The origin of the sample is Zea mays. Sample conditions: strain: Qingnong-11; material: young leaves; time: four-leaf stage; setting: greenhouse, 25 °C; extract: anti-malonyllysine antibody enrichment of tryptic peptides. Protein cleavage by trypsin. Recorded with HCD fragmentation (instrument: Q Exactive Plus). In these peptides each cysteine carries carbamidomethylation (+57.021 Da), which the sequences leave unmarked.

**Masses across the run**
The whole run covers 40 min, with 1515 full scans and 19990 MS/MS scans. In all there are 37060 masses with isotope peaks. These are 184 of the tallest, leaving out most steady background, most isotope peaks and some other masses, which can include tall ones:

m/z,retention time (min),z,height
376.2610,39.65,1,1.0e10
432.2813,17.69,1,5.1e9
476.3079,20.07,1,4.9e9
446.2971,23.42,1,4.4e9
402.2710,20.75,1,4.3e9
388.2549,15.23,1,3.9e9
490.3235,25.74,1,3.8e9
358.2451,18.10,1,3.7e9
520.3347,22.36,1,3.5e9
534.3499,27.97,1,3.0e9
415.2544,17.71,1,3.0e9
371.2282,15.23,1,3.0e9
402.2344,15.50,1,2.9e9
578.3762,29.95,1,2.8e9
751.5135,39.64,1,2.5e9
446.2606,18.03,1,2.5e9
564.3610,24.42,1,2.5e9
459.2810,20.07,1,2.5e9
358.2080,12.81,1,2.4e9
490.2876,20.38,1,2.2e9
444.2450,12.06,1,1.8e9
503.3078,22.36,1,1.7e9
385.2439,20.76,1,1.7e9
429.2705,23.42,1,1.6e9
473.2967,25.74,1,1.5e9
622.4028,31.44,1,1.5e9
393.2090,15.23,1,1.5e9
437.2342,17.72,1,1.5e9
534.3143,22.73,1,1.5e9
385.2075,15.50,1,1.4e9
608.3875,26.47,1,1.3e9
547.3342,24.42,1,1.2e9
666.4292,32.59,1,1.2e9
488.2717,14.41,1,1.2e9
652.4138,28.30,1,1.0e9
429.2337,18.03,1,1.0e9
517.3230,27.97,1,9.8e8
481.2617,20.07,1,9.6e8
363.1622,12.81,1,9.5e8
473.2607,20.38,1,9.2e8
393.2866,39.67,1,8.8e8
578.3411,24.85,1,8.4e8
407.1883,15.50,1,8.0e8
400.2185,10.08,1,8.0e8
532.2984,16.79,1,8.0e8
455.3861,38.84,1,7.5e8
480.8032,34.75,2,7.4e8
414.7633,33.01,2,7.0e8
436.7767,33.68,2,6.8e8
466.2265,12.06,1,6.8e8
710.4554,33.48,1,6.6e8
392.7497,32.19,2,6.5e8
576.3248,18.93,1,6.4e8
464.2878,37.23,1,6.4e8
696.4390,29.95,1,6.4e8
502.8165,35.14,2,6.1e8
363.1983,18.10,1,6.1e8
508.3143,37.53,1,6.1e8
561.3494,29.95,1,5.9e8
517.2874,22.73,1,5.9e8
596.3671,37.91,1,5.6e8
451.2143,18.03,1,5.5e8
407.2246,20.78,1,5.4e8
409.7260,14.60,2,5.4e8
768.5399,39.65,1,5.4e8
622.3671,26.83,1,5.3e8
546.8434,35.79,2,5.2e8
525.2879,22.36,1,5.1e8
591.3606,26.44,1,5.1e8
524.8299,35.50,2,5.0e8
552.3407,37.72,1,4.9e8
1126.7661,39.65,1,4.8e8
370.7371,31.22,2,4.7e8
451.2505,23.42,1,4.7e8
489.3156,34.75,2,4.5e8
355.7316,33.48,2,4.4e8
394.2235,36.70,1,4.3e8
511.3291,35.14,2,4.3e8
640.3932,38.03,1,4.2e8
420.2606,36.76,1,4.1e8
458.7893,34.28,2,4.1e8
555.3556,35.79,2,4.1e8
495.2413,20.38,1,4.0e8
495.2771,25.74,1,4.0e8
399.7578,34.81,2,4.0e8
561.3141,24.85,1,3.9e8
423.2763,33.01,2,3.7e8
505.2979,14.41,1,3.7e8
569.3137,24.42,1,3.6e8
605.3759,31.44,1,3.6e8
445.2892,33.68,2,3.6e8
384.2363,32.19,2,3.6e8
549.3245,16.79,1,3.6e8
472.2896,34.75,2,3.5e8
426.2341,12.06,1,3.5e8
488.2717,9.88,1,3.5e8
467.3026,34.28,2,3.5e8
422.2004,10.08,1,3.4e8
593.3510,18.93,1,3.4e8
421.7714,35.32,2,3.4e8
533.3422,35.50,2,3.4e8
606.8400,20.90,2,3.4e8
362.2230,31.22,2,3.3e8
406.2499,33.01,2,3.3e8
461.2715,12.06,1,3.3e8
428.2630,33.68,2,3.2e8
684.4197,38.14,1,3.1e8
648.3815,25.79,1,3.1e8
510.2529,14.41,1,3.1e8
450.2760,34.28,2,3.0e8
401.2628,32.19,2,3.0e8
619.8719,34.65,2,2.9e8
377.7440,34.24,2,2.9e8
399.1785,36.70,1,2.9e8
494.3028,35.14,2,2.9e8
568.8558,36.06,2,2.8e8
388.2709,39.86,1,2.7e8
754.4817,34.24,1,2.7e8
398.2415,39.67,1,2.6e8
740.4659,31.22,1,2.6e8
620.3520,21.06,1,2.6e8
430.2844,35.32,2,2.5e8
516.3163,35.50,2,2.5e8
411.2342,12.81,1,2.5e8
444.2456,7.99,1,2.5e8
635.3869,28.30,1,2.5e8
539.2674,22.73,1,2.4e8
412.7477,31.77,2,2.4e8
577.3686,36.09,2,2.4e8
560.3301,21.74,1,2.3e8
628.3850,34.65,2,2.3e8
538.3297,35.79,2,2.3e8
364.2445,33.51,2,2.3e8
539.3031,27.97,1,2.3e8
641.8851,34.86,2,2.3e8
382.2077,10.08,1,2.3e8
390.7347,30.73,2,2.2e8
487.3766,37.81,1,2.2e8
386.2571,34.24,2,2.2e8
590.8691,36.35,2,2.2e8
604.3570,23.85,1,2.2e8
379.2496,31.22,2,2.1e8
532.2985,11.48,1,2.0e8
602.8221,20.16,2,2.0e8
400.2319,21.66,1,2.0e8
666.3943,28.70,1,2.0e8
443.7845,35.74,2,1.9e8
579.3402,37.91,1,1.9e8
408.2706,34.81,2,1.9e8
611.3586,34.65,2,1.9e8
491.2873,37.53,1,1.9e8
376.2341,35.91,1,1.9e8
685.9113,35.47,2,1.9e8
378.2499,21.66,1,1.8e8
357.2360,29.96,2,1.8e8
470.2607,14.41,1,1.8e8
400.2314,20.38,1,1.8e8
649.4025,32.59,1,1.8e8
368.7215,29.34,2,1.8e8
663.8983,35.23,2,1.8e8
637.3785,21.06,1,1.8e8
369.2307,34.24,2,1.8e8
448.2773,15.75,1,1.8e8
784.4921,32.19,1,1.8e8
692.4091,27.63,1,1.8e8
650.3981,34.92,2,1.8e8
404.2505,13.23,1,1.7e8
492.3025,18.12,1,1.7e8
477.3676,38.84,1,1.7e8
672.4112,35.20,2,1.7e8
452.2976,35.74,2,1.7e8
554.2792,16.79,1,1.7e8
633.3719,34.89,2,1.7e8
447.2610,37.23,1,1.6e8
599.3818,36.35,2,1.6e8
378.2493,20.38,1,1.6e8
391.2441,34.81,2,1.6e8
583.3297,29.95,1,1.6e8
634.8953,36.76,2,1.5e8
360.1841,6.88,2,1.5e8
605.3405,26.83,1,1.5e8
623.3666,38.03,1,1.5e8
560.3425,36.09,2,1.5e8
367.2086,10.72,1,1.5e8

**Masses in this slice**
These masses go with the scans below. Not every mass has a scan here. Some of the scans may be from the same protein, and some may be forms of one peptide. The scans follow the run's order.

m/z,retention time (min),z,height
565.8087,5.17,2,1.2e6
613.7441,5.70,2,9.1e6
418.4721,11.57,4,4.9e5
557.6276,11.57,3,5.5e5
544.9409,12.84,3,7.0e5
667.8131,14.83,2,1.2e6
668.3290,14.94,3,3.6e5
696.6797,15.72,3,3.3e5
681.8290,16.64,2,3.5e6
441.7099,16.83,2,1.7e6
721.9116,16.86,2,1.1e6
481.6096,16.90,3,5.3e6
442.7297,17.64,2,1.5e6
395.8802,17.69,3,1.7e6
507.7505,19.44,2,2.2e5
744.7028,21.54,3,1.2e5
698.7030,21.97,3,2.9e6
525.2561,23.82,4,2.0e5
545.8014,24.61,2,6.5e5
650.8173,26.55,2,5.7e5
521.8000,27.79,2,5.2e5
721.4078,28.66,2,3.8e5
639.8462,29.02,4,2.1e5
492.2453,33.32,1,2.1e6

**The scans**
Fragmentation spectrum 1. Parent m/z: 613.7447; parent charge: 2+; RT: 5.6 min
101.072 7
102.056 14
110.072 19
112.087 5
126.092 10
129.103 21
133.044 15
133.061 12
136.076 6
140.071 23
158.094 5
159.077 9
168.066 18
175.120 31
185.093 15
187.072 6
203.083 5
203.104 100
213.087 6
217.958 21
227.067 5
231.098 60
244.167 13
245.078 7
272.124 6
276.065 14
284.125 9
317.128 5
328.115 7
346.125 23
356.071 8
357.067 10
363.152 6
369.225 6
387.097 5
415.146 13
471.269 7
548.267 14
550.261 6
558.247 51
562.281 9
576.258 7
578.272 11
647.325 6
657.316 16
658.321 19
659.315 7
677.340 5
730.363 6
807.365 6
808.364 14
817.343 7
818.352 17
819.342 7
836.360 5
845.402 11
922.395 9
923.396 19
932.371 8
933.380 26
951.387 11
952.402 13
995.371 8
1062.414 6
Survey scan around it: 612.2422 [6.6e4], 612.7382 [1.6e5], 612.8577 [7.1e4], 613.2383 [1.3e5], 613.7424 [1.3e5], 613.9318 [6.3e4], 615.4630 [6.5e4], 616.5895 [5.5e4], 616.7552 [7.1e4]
Peptide: unassigned

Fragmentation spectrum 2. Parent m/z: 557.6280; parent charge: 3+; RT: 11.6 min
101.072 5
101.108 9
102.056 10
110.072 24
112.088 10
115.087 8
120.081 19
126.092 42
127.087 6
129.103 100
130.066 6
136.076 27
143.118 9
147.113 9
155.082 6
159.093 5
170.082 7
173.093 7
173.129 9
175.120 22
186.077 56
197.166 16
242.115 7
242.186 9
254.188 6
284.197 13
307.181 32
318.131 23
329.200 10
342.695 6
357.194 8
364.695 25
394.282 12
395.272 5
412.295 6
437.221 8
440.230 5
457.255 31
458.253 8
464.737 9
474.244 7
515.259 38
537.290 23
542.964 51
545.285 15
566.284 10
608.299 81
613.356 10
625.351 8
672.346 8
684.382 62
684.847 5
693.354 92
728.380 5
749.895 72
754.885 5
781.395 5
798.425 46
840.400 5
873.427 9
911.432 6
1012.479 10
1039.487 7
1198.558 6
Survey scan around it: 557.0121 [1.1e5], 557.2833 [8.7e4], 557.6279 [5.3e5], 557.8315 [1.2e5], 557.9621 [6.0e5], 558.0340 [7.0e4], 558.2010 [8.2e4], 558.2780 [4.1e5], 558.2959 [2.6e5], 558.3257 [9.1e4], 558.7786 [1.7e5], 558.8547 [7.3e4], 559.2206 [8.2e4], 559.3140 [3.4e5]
Peptide: KLK(+86.00)WTAEDRPAGGR, about even, 50%; K(+86.00)LKWTAEDRPAGGR, about even, 45%
These differ only in where the modification sits.
From: BAG family molecular chaperone regulator 7 (BAG7_0, A0A3L6ETT0)
What each peak is (top candidate):
- 608.299: y11 2+
- 515.259: y10 2+
- 307.181: y6 2+
- 457.255: y5
- 364.695: y7 2+
- 175.120: y1
- 1012.479: y10-NH3
- 112.088: R-NH3 immonium
- 102.056: E immonium
- 613.356: y6
- 464.737: y9 2+
- 101.108: a1
- 242.186: b2
- 458.253: y5 isotope
- 1198.558: y11-NH3
- 911.432: y9-NH3
- 840.400: y8-NH3
- 159.093: W immonium
- 440.230: y5-NH3
- 728.380: y7

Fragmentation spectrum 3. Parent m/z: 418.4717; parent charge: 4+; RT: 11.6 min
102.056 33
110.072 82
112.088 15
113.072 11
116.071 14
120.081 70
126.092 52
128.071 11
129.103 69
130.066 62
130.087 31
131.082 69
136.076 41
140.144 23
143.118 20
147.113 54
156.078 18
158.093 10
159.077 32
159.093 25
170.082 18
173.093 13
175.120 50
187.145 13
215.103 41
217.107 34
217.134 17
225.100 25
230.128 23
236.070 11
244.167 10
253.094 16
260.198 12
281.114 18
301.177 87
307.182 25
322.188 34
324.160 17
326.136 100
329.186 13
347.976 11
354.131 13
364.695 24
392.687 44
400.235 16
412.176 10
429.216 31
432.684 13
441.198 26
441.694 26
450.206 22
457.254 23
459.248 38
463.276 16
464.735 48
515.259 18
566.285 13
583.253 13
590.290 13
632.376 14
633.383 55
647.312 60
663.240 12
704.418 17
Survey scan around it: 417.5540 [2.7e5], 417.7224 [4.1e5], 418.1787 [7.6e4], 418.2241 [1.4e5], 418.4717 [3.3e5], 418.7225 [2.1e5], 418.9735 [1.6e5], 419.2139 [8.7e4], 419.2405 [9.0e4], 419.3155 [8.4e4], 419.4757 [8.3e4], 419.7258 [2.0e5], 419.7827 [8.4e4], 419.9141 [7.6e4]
Peptide: KLK(+86.00)WTAEDRPAGGR, more likely than not, 70%; K(+86.00)LKWTAEDRPAGGR, less likely, 25%
These differ only in where the modification sits.
From: BAG family molecular chaperone regulator 7 (BAG7_0, A0A3L6ETT0)
What each peak is (top candidate):
- 175.120: y1
- 464.735: y9 2+
- 102.056: E immonium
- 429.216: y8 2+
- 307.182: y6 2+
- 159.093: W immonium
- 364.695: y7 2+
- 457.254: y5
- 515.259: y10 2+
- 112.088: R-NH3 immonium
- 158.093: y1-NH3

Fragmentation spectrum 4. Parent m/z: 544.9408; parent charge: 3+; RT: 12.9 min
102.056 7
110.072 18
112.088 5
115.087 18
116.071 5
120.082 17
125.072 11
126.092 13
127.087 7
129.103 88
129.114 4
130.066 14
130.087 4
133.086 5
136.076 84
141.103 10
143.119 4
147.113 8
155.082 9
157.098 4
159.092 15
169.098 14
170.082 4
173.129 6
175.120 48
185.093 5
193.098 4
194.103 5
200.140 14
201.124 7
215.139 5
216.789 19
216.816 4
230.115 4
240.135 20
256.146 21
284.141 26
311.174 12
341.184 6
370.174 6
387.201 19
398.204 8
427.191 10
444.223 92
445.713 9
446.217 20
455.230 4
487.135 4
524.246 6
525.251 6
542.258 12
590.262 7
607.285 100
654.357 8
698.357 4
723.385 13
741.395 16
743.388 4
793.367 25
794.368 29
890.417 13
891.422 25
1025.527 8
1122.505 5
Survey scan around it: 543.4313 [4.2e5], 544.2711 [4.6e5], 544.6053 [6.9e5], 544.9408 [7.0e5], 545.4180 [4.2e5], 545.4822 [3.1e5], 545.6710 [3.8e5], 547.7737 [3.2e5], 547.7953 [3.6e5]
Peptide: AKPAAASGSPWYGPDR picked at isotope +2, almost certain, 99%
From: a variant or close relative of Chlorophyll a-b binding protein 1, chloroplastic (CAB1, P12329)
What each peak is:
- 607.285: y5
- 444.223: y4
- 136.076: Y immonium
- 175.120: y1
- 794.368: y6 isotope
- 284.141: int(PW)
- 793.367: y6
- 891.422: y7 isotope
- 256.146: int(PW-CO)
- 240.135: int(PAA)
- 446.217: y7 2+ isotope
- 387.201: y3
- 741.395: b9
- 159.092: W immonium
- 169.098: int(PA)
- 200.140: b2
- 890.417: y7
- 723.385: b9-H2O
- 311.174: int(PAAA)
- 141.103: int(PA-CO)
- 427.191: y4-NH3
- 445.713: y7 2+
- 155.082: int(GP)
- 398.204: int(PAAAS)
- 654.357: b8
- 590.262: y5-NH3
- 127.087: int(GP-CO)
- 370.174: y3-NH3
- 112.088: R-NH3 immonium
- 185.093: int(SP)
- 194.103: y3 2+
- 157.098: int(SP-CO)
- 230.115: int(AAS)
- 455.230: int(PAAASG)
- 129.114: R immonium

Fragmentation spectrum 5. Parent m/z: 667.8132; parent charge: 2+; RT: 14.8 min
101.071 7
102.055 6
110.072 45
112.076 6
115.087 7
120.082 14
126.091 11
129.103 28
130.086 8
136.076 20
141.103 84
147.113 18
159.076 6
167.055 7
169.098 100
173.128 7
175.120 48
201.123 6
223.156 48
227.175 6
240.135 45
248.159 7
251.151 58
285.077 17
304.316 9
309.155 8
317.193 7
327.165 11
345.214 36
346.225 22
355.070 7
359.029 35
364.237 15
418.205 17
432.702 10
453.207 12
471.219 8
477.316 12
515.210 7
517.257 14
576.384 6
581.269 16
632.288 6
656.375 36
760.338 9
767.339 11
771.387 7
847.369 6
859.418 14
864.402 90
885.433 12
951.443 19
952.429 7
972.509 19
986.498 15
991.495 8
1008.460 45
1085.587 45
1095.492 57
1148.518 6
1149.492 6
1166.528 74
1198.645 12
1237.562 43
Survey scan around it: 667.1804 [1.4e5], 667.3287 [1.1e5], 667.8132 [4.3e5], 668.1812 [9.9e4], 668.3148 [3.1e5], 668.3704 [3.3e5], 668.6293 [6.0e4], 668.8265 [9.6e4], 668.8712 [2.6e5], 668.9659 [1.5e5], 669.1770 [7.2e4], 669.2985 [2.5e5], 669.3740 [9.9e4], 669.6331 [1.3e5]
Peptide: PAASGSPWYGADR, almost certain, 99%
From: a variant or close relative of Chlorophyll a-b binding protein 1, chloroplastic (CAB1, P12329)
What each peak is:
- 169.098: b2
- 864.402: y7
- 141.103: a2
- 1166.528: y11
- 1095.492: y10
- 175.120: y1
- 240.135: b3
- 1008.460: y9
- 1237.562: y12
- 136.076: Y immonium
- 951.443: y8
- 418.205: y4
- 581.269: y5
- 453.207: b6-H2O
- 767.339: y6
- 327.165: b4
- 432.702: y7 2+
- 309.155: b4-H2O
- 471.219: b6
- 159.076: int(AS)
- 1148.518: y11-H2O
- 847.369: y7-NH3
- 1149.492: y11-NH3

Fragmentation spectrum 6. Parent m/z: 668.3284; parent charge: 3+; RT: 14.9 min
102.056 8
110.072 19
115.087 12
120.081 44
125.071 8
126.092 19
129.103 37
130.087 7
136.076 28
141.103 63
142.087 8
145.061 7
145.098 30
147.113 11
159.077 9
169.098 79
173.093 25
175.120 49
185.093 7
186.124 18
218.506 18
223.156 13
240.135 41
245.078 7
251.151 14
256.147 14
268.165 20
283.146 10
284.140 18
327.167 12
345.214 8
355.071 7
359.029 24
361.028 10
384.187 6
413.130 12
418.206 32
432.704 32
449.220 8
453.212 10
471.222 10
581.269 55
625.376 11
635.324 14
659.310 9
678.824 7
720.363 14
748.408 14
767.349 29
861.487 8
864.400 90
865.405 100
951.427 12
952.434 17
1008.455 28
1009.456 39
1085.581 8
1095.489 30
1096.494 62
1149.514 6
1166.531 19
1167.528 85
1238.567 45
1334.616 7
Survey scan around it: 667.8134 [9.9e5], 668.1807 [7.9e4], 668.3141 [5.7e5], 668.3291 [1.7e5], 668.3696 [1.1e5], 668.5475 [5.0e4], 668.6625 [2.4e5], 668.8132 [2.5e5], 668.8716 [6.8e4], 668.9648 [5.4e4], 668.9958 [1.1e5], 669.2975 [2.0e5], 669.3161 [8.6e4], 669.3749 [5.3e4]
Compared with scan 5, this peptide measures about 668.35 Da heavier. Shared peaks include that scan's y5, y6, y7, y7 2+, y8, y9, y10 and y11.
Peptide: TAGK(+86.00)PKPAASGSPWYGADR, more likely than not, 75%; TAGKPK(+86.00)PAASGSPWYGADR, less likely, 25%
These differ only in where the modification sits.
From: a variant or close relative of Chlorophyll a-b binding protein 1, chloroplastic (CAB1, P12329)
What each peak is (top candidate):
- 865.405: y7 isotope
- 864.400: y7
- 581.269: y5
- 175.120: y1
- 240.135: int(PAA)
- 418.206: y4
- 432.704: y7 2+
- 1095.489: y10
- 145.098: a2
- 767.349: y6
- 136.076: Y immonium
- 1008.455: y9
- 173.093: b2
- 1166.531: y11
- 748.408: b7-H2O
- 327.167: int(PAAS)
- 951.427: y8
- 471.222: int(PAASGS)
- 1334.616: y13
- 384.187: int(PAASG)

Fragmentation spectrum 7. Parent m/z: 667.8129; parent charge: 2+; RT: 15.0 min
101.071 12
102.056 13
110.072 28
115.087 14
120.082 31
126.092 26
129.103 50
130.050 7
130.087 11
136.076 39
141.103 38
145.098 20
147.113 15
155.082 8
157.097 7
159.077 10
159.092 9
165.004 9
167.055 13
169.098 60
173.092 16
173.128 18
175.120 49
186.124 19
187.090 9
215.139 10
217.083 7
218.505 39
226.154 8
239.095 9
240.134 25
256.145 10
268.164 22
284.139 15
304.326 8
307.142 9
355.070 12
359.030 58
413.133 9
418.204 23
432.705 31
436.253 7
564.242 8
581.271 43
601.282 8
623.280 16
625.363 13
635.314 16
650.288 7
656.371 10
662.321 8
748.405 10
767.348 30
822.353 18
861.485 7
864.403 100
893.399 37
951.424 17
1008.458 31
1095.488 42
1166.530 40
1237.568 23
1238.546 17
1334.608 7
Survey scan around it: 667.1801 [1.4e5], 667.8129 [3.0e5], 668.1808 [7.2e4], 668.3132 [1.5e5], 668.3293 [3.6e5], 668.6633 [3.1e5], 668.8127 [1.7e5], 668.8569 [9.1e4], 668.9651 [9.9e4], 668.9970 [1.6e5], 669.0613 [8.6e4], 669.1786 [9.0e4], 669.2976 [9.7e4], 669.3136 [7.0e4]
Same precursor as scan 5 and at about the same time. The peaks in common include that scan's y6, y7, y7 2+, y8, y9, y10, y11 and y12.
Peptide: PAASGSPWYGADR, almost certain, 99%
From: a variant or close relative of Chlorophyll a-b binding protein 1, chloroplastic (CAB1, P12329)
What each peak is:
- 864.403: y7
- 169.098: b2
- 175.120: y1
- 581.271: y5
- 1095.488: y10
- 1166.530: y11
- 136.076: Y immonium
- 141.103: a2
- 432.705: y7 2+
- 1008.458: y9
- 767.348: y6
- 240.134: b3
- 418.204: y4
- 1237.568: y12
- 951.424: y8
- 284.139: int(PW)
- 159.077: int(AS)
- 256.145: int(PW-CO)
- 159.092: W immonium
- 564.242: y5-NH3
- 1334.608: p

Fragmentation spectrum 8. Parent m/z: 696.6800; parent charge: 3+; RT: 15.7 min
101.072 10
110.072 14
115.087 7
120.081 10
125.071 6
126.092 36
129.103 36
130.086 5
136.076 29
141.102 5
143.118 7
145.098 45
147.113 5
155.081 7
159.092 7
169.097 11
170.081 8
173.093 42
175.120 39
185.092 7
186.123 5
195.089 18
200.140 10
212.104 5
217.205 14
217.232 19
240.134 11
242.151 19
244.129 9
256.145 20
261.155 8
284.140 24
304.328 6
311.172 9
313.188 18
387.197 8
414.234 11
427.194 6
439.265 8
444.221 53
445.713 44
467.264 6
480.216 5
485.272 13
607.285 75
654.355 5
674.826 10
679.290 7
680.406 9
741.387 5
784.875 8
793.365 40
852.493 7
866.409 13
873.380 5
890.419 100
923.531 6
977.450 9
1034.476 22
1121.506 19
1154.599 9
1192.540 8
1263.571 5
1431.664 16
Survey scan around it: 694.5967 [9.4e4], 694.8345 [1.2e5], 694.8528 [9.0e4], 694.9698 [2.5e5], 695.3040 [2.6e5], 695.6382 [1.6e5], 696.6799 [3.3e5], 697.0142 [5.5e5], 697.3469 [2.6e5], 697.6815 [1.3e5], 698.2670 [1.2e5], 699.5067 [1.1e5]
Peptide: TAAK(+86.00)AKPAAASGSPWYGPDR, highly likely, 85%; TAAKAK(+86.00)PAAASGSPWYGPDR, less likely, 15%
These differ only in where the modification sits.
From: a variant or close relative of Chlorophyll a-b binding protein 1, chloroplastic (CAB1, P12329)
What each peak is (top candidate):
- 890.419: y7
- 607.285: y5
- 444.221: y4
- 145.098: a2
- 445.713: y7 2+
- 173.093: b2
- 793.365: y6
- 175.120: y1
- 136.076: Y immonium
- 284.140: int(PW)
- 1034.476: y9
- 256.145: int(PW-CO)
- 1121.506: y10
- 1431.664: y14
- 485.272: int(AK(+86.00)AK)
- 240.134: int(PAA)
- 414.234: int(K(+86.00)AK)
- 169.097: int(PA)
- 200.140: int(AK)
- 977.450: y8
- 311.172: int(PAAA)
- 244.129: b3
- 387.197: y3
- 1192.540: y11
- 159.092: W immonium
- 185.092: int(SP)
- 155.081: b2-H2O
- 427.194: y4-NH3
- 141.102: int(PA-CO)
- 1263.571: y12

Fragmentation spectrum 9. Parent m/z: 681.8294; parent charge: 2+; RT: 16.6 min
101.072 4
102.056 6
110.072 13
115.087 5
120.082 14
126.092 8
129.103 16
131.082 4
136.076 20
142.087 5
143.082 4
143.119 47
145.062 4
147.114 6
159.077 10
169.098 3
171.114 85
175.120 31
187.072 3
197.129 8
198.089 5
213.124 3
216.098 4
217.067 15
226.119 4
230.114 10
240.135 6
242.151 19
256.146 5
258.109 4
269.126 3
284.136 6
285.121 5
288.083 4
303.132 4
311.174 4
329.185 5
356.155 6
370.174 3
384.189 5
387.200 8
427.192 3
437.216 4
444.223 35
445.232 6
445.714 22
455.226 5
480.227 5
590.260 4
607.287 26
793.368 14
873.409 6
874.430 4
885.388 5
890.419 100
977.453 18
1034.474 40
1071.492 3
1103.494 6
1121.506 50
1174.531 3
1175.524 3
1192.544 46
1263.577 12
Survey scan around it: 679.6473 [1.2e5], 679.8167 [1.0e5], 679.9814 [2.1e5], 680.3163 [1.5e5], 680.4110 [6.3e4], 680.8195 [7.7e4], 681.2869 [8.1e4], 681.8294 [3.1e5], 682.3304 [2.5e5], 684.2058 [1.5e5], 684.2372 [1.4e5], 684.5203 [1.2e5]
Peptide: VAASGSPWYGPDR, almost certain, 99%
From: Chlorophyll a-b binding protein 1, chloroplastic (CAB1, P12329)
What each peak is:
- 890.419: y7
- 171.114: b2
- 1121.506: y10
- 143.119: a2
- 1192.544: y11
- 1034.474: y9
- 444.223: y4
- 175.120: y1
- 607.287: y5
- 445.714: y7 2+
- 136.076: Y immonium
- 242.151: b3
- 977.453: y8
- 793.368: y6
- 1263.577: y12
- 159.077: int(AS)
- 230.114: int(AAS)
- 387.200: y3
- 445.232: y4 isotope
- 284.136: int(PW)
- 1103.494: y10-H2O
- 480.227: y8-H2O 2+
- 115.087: int(AA-CO)
- 256.146: int(PW-CO)
- 455.226: b6-H2O
- 198.089: int(ASG-H2O)
- 329.185: b4
- 303.132: int(ASGS)
- 216.098: int(ASG)
- 590.260: y5-NH3
- 143.082: int(AA)
- 145.062: int(SG)
- 131.082: int(AS-CO)
- 311.174: b4-H2O
- 427.192: y4-NH3
- 1175.524: y11-NH3
- 1174.531: y11-H2O
- 370.174: y3-NH3

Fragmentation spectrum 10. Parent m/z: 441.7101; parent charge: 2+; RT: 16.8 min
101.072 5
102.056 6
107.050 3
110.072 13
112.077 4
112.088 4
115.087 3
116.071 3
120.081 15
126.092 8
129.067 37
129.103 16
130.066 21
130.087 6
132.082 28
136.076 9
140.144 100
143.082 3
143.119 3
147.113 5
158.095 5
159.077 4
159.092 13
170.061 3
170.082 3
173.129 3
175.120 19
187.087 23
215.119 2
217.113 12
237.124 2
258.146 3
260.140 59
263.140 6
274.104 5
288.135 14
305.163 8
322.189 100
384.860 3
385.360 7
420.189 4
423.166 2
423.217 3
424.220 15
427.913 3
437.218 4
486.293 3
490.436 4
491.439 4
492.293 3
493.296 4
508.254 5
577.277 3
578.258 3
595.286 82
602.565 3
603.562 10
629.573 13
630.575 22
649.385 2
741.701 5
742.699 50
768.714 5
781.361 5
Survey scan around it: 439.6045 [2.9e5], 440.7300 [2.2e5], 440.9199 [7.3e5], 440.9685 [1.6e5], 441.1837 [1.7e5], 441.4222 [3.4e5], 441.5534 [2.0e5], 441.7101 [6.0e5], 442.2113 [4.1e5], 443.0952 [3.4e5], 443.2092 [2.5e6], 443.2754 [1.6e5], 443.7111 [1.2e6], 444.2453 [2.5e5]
Peptide: TWSADFR, almost certain, 99%
From: hydroperoxide dehydratase (CYP74B2, A0A3L6F054)
What each peak is:
- 322.189: y2
- 595.286: y5
- 260.140: a2
- 175.120: y1
- 120.081: F immonium
- 288.135: b2
- 159.092: W immonium
- 305.163: y2-NH3
- 508.254: y4
- 274.104: int(SAD)
- 781.361: y6
- 158.095: y1-NH3
- 437.218: y3
- 420.189: y3-NH3
- 159.077: int(SA)
- 112.088: R-NH3 immonium
- 578.258: y5-NH3
- 577.277: y5-H2O

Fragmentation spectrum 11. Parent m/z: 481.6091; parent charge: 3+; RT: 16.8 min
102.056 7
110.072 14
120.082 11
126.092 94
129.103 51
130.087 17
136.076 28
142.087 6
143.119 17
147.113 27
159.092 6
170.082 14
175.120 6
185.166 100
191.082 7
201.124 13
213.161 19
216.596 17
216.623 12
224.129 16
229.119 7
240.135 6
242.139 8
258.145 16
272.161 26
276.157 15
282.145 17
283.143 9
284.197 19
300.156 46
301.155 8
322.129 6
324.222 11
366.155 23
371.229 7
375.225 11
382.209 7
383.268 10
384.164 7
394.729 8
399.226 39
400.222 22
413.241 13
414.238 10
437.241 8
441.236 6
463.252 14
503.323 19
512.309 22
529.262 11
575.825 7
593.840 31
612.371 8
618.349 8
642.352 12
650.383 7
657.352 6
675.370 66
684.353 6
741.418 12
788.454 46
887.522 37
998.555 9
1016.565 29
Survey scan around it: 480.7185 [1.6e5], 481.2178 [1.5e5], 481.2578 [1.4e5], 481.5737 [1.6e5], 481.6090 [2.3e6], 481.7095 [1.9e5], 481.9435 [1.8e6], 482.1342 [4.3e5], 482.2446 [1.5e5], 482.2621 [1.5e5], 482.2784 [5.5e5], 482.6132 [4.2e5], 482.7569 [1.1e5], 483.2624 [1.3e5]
Peptide: VIK(+86.00)EVLGDKVEK, almost certain, 99%
From: Heat shock protein 90 (HSP90-1, C1K9J1)
What each peak is:
- 185.166: a2
- 675.370: y6
- 129.103: y1-H2O
- 788.454: y7
- 399.226: int(EVLG)
- 887.522: y8
- 1016.565: y9
- 147.113: y1
- 400.222: int(GDKV)
- 503.323: y4
- 213.161: b2
- 130.087: y1-NH3
- 258.145: y2-H2O
- 276.157: y2
- 413.241: b7 2+
- 375.225: y3
- 414.238: int(LGDK)
- 998.555: y9-H2O
- 301.155: int(GDK)
- 618.349: y5
- 394.729: y7 2+
- 575.825: b10-NH3 2+
- 102.056: E immonium

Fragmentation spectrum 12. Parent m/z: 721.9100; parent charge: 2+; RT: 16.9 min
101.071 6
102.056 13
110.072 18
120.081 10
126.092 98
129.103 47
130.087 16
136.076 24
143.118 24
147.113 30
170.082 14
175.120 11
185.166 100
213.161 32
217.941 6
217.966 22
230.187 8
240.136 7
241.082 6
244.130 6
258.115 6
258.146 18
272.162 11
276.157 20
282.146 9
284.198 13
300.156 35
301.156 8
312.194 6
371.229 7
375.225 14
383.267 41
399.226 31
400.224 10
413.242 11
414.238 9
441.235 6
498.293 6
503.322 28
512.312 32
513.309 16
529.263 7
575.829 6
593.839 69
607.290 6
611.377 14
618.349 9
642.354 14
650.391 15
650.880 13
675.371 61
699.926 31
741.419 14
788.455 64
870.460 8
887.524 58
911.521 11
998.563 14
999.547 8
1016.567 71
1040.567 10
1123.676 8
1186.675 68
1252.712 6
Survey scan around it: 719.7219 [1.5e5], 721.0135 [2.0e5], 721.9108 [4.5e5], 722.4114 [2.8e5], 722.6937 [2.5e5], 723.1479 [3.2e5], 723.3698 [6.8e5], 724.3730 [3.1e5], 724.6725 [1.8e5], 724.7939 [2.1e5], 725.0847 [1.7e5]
Same neutral mass as scan 11, in a different charge state and at about the same time. The peaks in common include that scan's y2, y3, y4, y5, y6, y7, y8 and y9.
Peptide: VIK(+86.00)EVLGDKVEK, almost certain, 99%
From: Heat shock protein 90 (HSP90-1, C1K9J1)
What each peak is:
- 185.166: a2
- 1016.567: y9
- 788.455: y7
- 675.371: y6
- 887.524: y8
- 129.103: y1-H2O
- 213.161: b2
- 399.226: int(EVLG)
- 147.113: y1
- 503.322: y4
- 276.157: y2
- 258.146: y2-H2O
- 130.087: y1-NH3
- 375.225: y3
- 998.563: y9-H2O
- 102.056: E immonium
- 413.242: b7 2+
- 400.224: int(GDKV)
- 618.349: y5
- 414.238: int(LGDK)
- 999.547: y9-NH3
- 301.156: int(GDK)
- 575.829: b10-NH3 2+
- 244.130: int(DK)

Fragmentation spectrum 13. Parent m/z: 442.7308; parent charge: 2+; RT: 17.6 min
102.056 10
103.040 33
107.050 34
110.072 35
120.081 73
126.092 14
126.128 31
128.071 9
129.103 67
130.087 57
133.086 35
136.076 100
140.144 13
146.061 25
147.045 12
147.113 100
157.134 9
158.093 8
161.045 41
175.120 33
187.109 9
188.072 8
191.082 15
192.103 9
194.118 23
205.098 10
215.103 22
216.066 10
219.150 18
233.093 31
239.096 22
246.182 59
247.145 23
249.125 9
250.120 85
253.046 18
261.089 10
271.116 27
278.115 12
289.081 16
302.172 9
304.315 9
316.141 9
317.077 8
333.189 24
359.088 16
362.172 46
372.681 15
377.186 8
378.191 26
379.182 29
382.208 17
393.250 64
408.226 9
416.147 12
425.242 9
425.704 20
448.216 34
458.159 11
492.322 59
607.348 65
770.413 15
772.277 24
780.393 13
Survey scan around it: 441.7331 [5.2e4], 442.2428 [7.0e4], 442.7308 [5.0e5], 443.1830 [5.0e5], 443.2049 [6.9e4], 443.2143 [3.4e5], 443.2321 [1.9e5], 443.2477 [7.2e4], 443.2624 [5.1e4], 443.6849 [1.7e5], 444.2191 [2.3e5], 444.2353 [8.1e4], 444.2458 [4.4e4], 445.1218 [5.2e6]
Peptide: NYDVFVK, almost certain, 99%
From: Small ribosomal subunit protein uS9c (RPS9, A0A8J8XER3)
What each peak is:
- 136.076: Y immonium
- 147.113: y1
- 250.120: a2
- 120.081: F immonium
- 129.103: y1-H2O
- 607.348: y5
- 393.250: y3
- 492.322: y4
- 246.182: y2
- 130.087: y1-NH3
- 362.172: int(DVF)
- 247.145: int(VF)
- 215.103: int(DV)
- 219.150: int(VF-CO)
- 770.413: y6
- 278.115: b2
- 261.089: b2-NH3
- 187.109: int(DV-CO)

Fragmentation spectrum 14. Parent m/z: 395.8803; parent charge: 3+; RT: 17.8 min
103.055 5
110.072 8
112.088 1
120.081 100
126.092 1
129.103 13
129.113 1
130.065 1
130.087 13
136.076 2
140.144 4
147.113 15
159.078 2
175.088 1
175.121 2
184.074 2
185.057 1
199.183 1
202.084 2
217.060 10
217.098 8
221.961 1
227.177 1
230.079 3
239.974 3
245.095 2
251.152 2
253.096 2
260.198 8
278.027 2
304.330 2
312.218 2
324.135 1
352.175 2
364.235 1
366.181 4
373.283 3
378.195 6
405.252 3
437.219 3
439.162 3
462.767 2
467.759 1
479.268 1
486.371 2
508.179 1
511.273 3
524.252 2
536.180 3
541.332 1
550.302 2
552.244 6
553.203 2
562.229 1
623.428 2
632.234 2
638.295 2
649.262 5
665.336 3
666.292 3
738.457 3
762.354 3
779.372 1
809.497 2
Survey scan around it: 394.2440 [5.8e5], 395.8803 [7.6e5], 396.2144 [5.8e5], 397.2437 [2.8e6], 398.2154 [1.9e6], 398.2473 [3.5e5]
Peptide: FNDADHLILK, almost certain, 99%
From: 20 kDa chaperonin, chloroplastic (LOC100216904, B6T8U7)
What each peak is:
- 120.081: F immonium
- 147.113: y1
- 130.087: y1-NH3
- 129.103: y1-H2O
- 110.072: H immonium
- 260.198: y2
- 366.181: int(DHL)
- 230.079: int(ND)
- 439.162: int(DADH)
- 373.283: y3
- 738.457: y6
- 405.252: y7 2+
- 437.219: int(ADHL)
- 251.152: int(HL)
- 623.428: y5
- 245.095: b2-NH3
- 486.371: y4
- 202.084: int(ND-CO)
- 809.497: y7
- 312.218: y5 2+
- 462.767: y8 2+
- 253.096: int(DH)
- 324.135: int(ADH)
- 479.268: int(DHLI)
- 199.183: int(LI-CO)
- 227.177: int(LI)
- 364.235: int(HLI)

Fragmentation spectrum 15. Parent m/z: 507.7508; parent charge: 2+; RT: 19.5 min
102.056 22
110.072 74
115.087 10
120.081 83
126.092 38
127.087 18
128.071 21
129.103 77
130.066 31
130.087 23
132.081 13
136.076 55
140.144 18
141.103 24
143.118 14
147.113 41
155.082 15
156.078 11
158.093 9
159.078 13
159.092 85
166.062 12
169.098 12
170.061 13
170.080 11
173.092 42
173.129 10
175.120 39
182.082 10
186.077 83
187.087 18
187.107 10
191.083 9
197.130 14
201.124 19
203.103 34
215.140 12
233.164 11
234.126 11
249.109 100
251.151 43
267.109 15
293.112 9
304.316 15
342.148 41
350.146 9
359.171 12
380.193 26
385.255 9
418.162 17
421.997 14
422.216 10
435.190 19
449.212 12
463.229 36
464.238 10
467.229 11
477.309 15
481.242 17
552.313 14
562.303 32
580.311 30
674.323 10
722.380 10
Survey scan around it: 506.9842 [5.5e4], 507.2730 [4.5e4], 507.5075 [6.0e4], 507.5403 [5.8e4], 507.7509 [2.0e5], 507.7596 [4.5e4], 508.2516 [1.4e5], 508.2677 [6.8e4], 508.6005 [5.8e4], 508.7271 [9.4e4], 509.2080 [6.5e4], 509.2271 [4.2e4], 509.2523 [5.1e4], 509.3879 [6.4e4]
Peptide: no peptide assigned

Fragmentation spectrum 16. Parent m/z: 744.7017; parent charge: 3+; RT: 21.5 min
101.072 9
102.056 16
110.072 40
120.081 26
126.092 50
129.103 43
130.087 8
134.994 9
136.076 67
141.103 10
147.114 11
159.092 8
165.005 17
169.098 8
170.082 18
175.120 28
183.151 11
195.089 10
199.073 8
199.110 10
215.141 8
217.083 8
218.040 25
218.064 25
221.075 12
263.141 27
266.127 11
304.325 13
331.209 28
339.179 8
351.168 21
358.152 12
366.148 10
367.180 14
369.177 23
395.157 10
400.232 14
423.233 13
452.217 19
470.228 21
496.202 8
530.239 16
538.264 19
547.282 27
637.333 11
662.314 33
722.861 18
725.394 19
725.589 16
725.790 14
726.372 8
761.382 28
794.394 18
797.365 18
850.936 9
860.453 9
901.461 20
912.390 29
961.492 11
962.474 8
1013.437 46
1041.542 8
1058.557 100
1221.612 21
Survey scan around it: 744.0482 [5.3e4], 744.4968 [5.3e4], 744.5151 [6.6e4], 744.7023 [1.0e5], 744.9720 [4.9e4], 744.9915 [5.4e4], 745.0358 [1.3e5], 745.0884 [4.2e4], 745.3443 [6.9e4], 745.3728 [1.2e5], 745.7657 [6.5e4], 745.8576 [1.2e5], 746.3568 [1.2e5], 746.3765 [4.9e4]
Peptide: ESK(+86.00)TLTAGHYPTVVDTDVGR, almost certain, 99%
From: Omega-amidase, chloroplastic (Zm00014a_010363, A0A317YJ97)
What each peak is:
- 1058.557: y10
- 136.076: Y immonium
- 110.072: H immonium
- 662.314: y6
- 331.209: y3
- 761.382: y7
- 175.120: y1
- 547.282: y5
- 1221.612: y11
- 901.461: y17 2+
- 794.394: y15 2+
- 102.056: a1
- 367.180: int(TAGH)
- 358.152: int(GHY)
- 961.492: y9
- 266.127: int(AGH)
- 850.936: y16 2+
- 860.453: y8
- 199.073: b2-H2O
- 217.083: b2

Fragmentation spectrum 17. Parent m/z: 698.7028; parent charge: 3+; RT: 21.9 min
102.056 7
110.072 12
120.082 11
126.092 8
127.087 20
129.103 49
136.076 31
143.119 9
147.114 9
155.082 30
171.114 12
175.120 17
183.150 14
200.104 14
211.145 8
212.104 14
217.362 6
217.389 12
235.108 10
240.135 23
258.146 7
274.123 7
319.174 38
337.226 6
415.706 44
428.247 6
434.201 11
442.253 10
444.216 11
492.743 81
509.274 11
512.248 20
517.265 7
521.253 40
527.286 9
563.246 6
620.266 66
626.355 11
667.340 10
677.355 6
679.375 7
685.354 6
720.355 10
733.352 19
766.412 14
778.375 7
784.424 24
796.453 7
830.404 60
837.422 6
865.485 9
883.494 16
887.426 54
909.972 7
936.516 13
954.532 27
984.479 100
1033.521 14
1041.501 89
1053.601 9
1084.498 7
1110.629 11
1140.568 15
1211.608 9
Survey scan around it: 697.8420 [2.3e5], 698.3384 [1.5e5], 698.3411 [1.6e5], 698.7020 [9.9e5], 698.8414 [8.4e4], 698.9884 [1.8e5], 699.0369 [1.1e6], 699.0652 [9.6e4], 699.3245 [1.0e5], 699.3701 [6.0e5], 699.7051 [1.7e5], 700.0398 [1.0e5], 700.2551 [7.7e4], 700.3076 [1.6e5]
Peptide: EKPSVGSVVAVGPGPLGEDGSR, almost certain, 99%
From: 20 kDa chaperonin, chloroplastic (LOC100216904, B6T8U7)
What each peak is:
- 984.479: y10
- 1041.501: y11
- 492.743: y10 2+
- 620.266: y6
- 830.404: y8
- 887.426: y9
- 415.706: y8 2+
- 521.253: y11 2+
- 319.174: y3
- 155.082: int(GP)
- 954.532: b10
- 784.424: b8
- 240.135: b2-H2O
- 512.248: y11-H2O 2+
- 127.087: int(GP-CO)
- 733.352: y7
- 175.120: y1
- 883.494: b9
- 1140.568: y12
- 212.104: int(GPG)
- 183.150: int(PL-CO)
- 936.516: b10-H2O
- 171.114: int(VA)
- 434.201: y4
- 444.216: y9 2+
- 1110.629: b12
- 442.253: b9 2+
- 667.340: b7-H2O
- 527.286: int(PSVGSV)
- 1053.601: b11
- 143.119: int(VA-CO)
- 1211.608: y13
- 865.485: b9-H2O
- 211.145: int(PL)
- 909.972: y20-H2O 2+
- 258.146: b2
- 102.056: a1
- 563.246: y5
- 685.354: b7

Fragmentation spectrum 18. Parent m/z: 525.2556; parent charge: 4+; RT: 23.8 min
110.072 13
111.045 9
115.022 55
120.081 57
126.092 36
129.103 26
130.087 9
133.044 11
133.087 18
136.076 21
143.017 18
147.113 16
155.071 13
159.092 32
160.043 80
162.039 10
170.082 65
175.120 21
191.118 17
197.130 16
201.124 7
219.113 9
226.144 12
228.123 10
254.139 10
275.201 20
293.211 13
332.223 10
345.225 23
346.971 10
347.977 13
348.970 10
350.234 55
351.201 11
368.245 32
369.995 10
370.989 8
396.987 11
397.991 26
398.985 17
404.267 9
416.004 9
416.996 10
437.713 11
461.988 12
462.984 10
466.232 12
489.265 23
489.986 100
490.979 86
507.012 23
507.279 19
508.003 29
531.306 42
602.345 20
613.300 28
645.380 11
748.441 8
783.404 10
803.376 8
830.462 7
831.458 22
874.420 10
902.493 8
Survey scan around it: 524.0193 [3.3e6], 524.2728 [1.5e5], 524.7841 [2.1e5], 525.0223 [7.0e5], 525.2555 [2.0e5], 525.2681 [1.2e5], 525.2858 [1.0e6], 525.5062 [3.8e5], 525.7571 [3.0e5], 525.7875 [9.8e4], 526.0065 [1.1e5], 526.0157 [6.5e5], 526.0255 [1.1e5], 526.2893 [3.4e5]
Peptide: VHDSHNIAFTCK(+86.00)AWGIR, highly likely, 90%
From: UDP-sulfoquinovose synthase (B6T784)
What each peak is:
- 120.081: F immonium
- 531.306: y4
- 159.092: W immonium
- 345.225: y3
- 175.120: y1
- 602.345: y5
- 110.072: H immonium
- 437.713: b8 2+
- 133.044: C(cam) immonium
- 874.420: b8
- 803.376: b7

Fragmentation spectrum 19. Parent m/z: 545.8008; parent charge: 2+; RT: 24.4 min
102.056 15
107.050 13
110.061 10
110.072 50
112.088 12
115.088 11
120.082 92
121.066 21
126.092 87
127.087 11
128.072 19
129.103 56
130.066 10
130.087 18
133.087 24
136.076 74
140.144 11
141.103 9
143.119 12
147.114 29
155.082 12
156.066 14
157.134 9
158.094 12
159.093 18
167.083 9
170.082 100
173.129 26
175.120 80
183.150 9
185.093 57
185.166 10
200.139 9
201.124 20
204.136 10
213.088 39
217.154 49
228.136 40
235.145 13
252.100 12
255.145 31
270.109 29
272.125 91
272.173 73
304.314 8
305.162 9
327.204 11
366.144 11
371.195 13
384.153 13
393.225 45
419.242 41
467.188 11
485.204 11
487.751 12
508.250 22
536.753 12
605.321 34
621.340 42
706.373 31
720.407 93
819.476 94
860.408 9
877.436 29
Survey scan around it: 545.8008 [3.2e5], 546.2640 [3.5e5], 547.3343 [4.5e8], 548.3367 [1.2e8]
Peptide: GK(+86.00)VVIDAFR, almost certain, 99%
From: 26S proteasome non-ATPase regulatory subunit 14-like protein (ZEAMMB73_Zm00001d013752, A0A1D6GLV9)
What each peak is:
- 819.476: y7
- 720.407: y6
- 120.082: F immonium
- 272.125: b2
- 175.120: y1
- 393.225: y3
- 621.340: y5
- 508.250: y4
- 371.195: b3
- 112.088: R-NH3 immonium
- 158.094: y1-NH3
- 305.162: y2-NH3

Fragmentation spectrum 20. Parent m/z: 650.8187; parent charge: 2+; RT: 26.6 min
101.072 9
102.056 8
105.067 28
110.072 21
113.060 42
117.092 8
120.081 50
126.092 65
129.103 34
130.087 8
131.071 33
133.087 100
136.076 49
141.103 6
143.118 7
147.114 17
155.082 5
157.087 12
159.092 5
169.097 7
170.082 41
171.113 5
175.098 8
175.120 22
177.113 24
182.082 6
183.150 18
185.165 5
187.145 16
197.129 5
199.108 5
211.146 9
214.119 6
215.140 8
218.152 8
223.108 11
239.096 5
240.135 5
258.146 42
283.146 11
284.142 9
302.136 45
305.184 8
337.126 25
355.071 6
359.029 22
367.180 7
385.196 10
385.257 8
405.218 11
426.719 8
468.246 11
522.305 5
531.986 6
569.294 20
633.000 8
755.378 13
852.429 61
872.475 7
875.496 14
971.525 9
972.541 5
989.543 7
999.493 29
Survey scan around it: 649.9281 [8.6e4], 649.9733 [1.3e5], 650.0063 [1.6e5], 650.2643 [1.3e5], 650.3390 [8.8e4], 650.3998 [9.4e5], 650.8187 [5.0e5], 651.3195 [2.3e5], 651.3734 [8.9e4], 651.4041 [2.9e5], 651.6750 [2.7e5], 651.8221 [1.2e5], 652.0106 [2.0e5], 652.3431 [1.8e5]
Peptide: SK(+86.00)FPWTYSAK, almost certain, 99%
From: Enzyme of the cupin superfamily (B6TP17)
What each peak is:
- 852.429: y7
- 120.081: F immonium
- 136.076: Y immonium
- 302.136: b2
- 129.103: y1-H2O
- 999.493: y8
- 569.294: y5
- 147.114: y1
- 755.378: y6
- 468.246: y4
- 218.152: y2
- 305.184: y3
- 130.087: y1-NH3
- 426.719: y7 2+
- 159.092: W immonium

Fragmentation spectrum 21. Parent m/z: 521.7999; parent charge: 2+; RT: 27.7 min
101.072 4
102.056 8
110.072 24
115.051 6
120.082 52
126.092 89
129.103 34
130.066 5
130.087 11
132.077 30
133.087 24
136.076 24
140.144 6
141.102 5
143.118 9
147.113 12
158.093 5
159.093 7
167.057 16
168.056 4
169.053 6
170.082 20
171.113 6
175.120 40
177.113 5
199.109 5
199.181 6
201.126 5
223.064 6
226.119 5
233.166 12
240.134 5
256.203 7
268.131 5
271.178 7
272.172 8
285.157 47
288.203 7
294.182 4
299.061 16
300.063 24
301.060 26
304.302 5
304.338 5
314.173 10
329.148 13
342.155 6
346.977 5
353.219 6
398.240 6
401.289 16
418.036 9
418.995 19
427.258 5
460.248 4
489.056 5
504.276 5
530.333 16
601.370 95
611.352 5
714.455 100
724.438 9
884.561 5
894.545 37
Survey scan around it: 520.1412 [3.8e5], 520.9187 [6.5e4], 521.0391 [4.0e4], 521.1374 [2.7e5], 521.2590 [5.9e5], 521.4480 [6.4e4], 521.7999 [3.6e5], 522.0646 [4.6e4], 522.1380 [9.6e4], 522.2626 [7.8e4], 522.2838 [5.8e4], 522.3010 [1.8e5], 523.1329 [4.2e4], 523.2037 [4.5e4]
Peptide: NK(+86.00)IAELLR, almost certain, 98%
From: Heat shock protein 90 (HSP90-1, C1K9J1)
What each peak is:
- 714.455: y6
- 601.370: y5
- 175.120: y1
- 530.333: y4
- 401.289: y3
- 329.148: b2
- 314.173: int(IAE)
- 102.056: E immonium
- 288.203: y2
- 271.178: y2-NH3
- 158.093: y1-NH3
- 427.258: int(IAEL)

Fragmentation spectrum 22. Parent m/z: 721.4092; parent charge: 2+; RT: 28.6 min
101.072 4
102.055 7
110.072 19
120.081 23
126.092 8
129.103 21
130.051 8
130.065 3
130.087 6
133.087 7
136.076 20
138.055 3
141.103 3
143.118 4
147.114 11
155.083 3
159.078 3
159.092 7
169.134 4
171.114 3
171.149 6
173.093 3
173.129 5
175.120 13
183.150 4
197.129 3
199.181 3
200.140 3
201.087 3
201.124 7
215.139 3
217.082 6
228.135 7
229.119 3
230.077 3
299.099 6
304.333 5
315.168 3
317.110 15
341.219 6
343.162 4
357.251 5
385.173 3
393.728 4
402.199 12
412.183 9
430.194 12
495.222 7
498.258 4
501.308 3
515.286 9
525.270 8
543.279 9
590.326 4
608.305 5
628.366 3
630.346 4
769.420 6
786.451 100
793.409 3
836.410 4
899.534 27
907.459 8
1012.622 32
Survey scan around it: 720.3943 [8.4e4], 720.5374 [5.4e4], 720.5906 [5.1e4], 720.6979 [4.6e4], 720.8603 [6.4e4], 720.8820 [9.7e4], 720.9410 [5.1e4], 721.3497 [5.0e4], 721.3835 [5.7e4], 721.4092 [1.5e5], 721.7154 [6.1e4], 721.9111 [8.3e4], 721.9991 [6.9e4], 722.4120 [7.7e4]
Peptide: SDGGILLPVSVQTR, highly likely, 90%
From: 20 kDa chaperonin, chloroplastic (LOC100216904, B6T8U7)
What each peak is:
- 786.451: y7
- 1012.622: y9
- 899.534: y8
- 317.110: b4
- 175.120: y1
- 402.199: a5
- 430.194: b5
- 412.183: b5-H2O
- 543.279: b6
- 515.286: a6
- 525.270: b6-H2O
- 228.135: int(VQ)
- 769.420: y7-NH3
- 341.219: int(GGIL)
- 299.099: b4-H2O
- 169.134: int(PV-CO)
- 101.072: Q immonium
- 143.118: int(GI-CO)
- 590.326: y5
- 343.162: int(DGGI)
- 393.728: y7 2+
- 171.114: int(GI)
- 315.168: int(SVQ)
- 197.129: int(PV)
- 230.077: int(DGG)
- 200.140: int(VQ-CO)

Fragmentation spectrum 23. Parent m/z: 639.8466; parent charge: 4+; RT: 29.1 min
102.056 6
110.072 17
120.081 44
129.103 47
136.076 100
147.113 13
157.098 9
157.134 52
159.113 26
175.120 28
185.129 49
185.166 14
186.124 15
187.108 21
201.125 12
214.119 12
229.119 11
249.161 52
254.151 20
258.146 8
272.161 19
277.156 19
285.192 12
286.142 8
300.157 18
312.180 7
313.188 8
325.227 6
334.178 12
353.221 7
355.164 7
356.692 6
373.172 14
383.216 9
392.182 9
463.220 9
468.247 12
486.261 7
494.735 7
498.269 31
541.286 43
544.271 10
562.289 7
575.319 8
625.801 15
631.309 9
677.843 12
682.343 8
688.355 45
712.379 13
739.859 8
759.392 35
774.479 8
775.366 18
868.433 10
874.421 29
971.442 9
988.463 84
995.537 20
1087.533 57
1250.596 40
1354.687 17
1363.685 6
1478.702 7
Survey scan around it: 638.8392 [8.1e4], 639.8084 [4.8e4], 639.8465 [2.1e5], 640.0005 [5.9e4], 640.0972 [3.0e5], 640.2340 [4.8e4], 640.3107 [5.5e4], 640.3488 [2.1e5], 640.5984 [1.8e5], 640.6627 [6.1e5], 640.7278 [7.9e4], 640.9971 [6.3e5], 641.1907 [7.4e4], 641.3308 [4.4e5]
Peptide: YLGVGVVETVGKPFDPSVHEAISR, highly likely, 90%
From: GrpE protein homolog (grpE_3, A0A3L6FS13)
What each peak is:
- 136.076: Y immonium
- 249.161: a2
- 120.081: F immonium
- 498.269: y9 2+
- 175.120: y1
- 254.151: int(AIS-H2O)
- 995.537: y9
- 277.156: b2
- 272.161: int(AIS)
- 110.072: H immonium
- 1354.687: y12
- 712.379: y6
- 677.843: y12 2+
- 214.119: int(GVG)
- 334.178: b3
- 285.192: int(VGK)
- 258.146: int(TVG)
- 575.319: y5
- 313.188: int(GVGV)
- 102.056: E immonium
- 356.692: y6 2+

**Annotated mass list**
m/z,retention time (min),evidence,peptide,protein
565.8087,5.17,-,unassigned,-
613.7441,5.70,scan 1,unassigned,-
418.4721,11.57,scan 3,KLK(+86.00)WTAEDRPAGGR (site uncertain),BAG family molecular chaperone regulator 7 (A0A3L6ETT0)
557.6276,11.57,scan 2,KLK(+86.00)WTAEDRPAGGR (site uncertain),BAG family molecular chaperone regulator 7 (A0A3L6ETT0)
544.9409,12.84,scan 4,AKPAAASGSPWYGPDR picked at isotope +2,a variant or close relative of CAB1
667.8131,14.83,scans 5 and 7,PAASGSPWYGADR,a variant or close relative of CAB1
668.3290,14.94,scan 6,TAGK(+86.00)PKPAASGSPWYGADR (site uncertain),a variant or close relative of CAB1
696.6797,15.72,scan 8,TAAK(+86.00)AKPAAASGSPWYGPDR (site uncertain),a variant or close relative of CAB1
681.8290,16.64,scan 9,VAASGSPWYGPDR,CAB1
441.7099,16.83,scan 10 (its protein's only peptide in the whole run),TWSADFR,CYP74B2 (rests on one peptide)
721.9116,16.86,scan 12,VIK(+86.00)EVLGDKVEK,HSP90-1
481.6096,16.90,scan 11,VIK(+86.00)EVLGDKVEK,HSP90-1
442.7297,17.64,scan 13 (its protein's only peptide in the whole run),NYDVFVK,RPS9 (rests on one peptide)
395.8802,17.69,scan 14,FNDADHLILK,"20 kDa chaperonin, chloroplastic (B6T8U7)"
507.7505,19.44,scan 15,unassigned,-
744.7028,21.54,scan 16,ESK(+86.00)TLTAGHYPTVVDTDVGR,"Omega-amidase, chloroplastic (A0A317YJ97)"
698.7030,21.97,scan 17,EKPSVGSVVAVGPGPLGEDGSR,"20 kDa chaperonin, chloroplastic (B6T8U7)"
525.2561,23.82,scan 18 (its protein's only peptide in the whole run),VHDSHNIAFTCK(+86.00)AWGIR,UDP-sulfoquinovose synthase (B6T784) (rests on one peptide)
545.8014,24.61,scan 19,GK(+86.00)VVIDAFR,26S proteasome non-ATPase regulatory subunit 14-like protein (A0A1D6GLV9)
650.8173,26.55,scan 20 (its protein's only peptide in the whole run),SK(+86.00)FPWTYSAK,Enzyme of the cupin superfamily (B6TP17) (rests on one peptide)
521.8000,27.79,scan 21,NK(+86.00)IAELLR,HSP90-1
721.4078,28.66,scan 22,SDGGILLPVSVQTR,"20 kDa chaperonin, chloroplastic (B6T8U7)"
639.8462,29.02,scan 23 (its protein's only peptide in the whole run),YLGVGVVETVGKPFDPSVHEAISR,GrpE protein homolog (A0A3L6FS13) (rests on one peptide)
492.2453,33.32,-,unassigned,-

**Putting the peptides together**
- Scans 4, 5, 6, 7, 8 and 9: 5 peptides of Chlorophyll a-b binding protein 1, chloroplastic (CAB1, P12329) or of its close relatives.
- Scans 11, 12 and 21: 2 peptides of Heat shock protein 90 (HSP90-1, C1K9J1). These scans cover residues 428-435 and 545-556 of its 697 residues.
- Scans 14, 17 and 22: 3 peptides of 20 kDa chaperonin, chloroplastic (LOC100216904, B6T8U7). These scans cover residues 73-86, 128-137 and 183-204 of its 245 residues.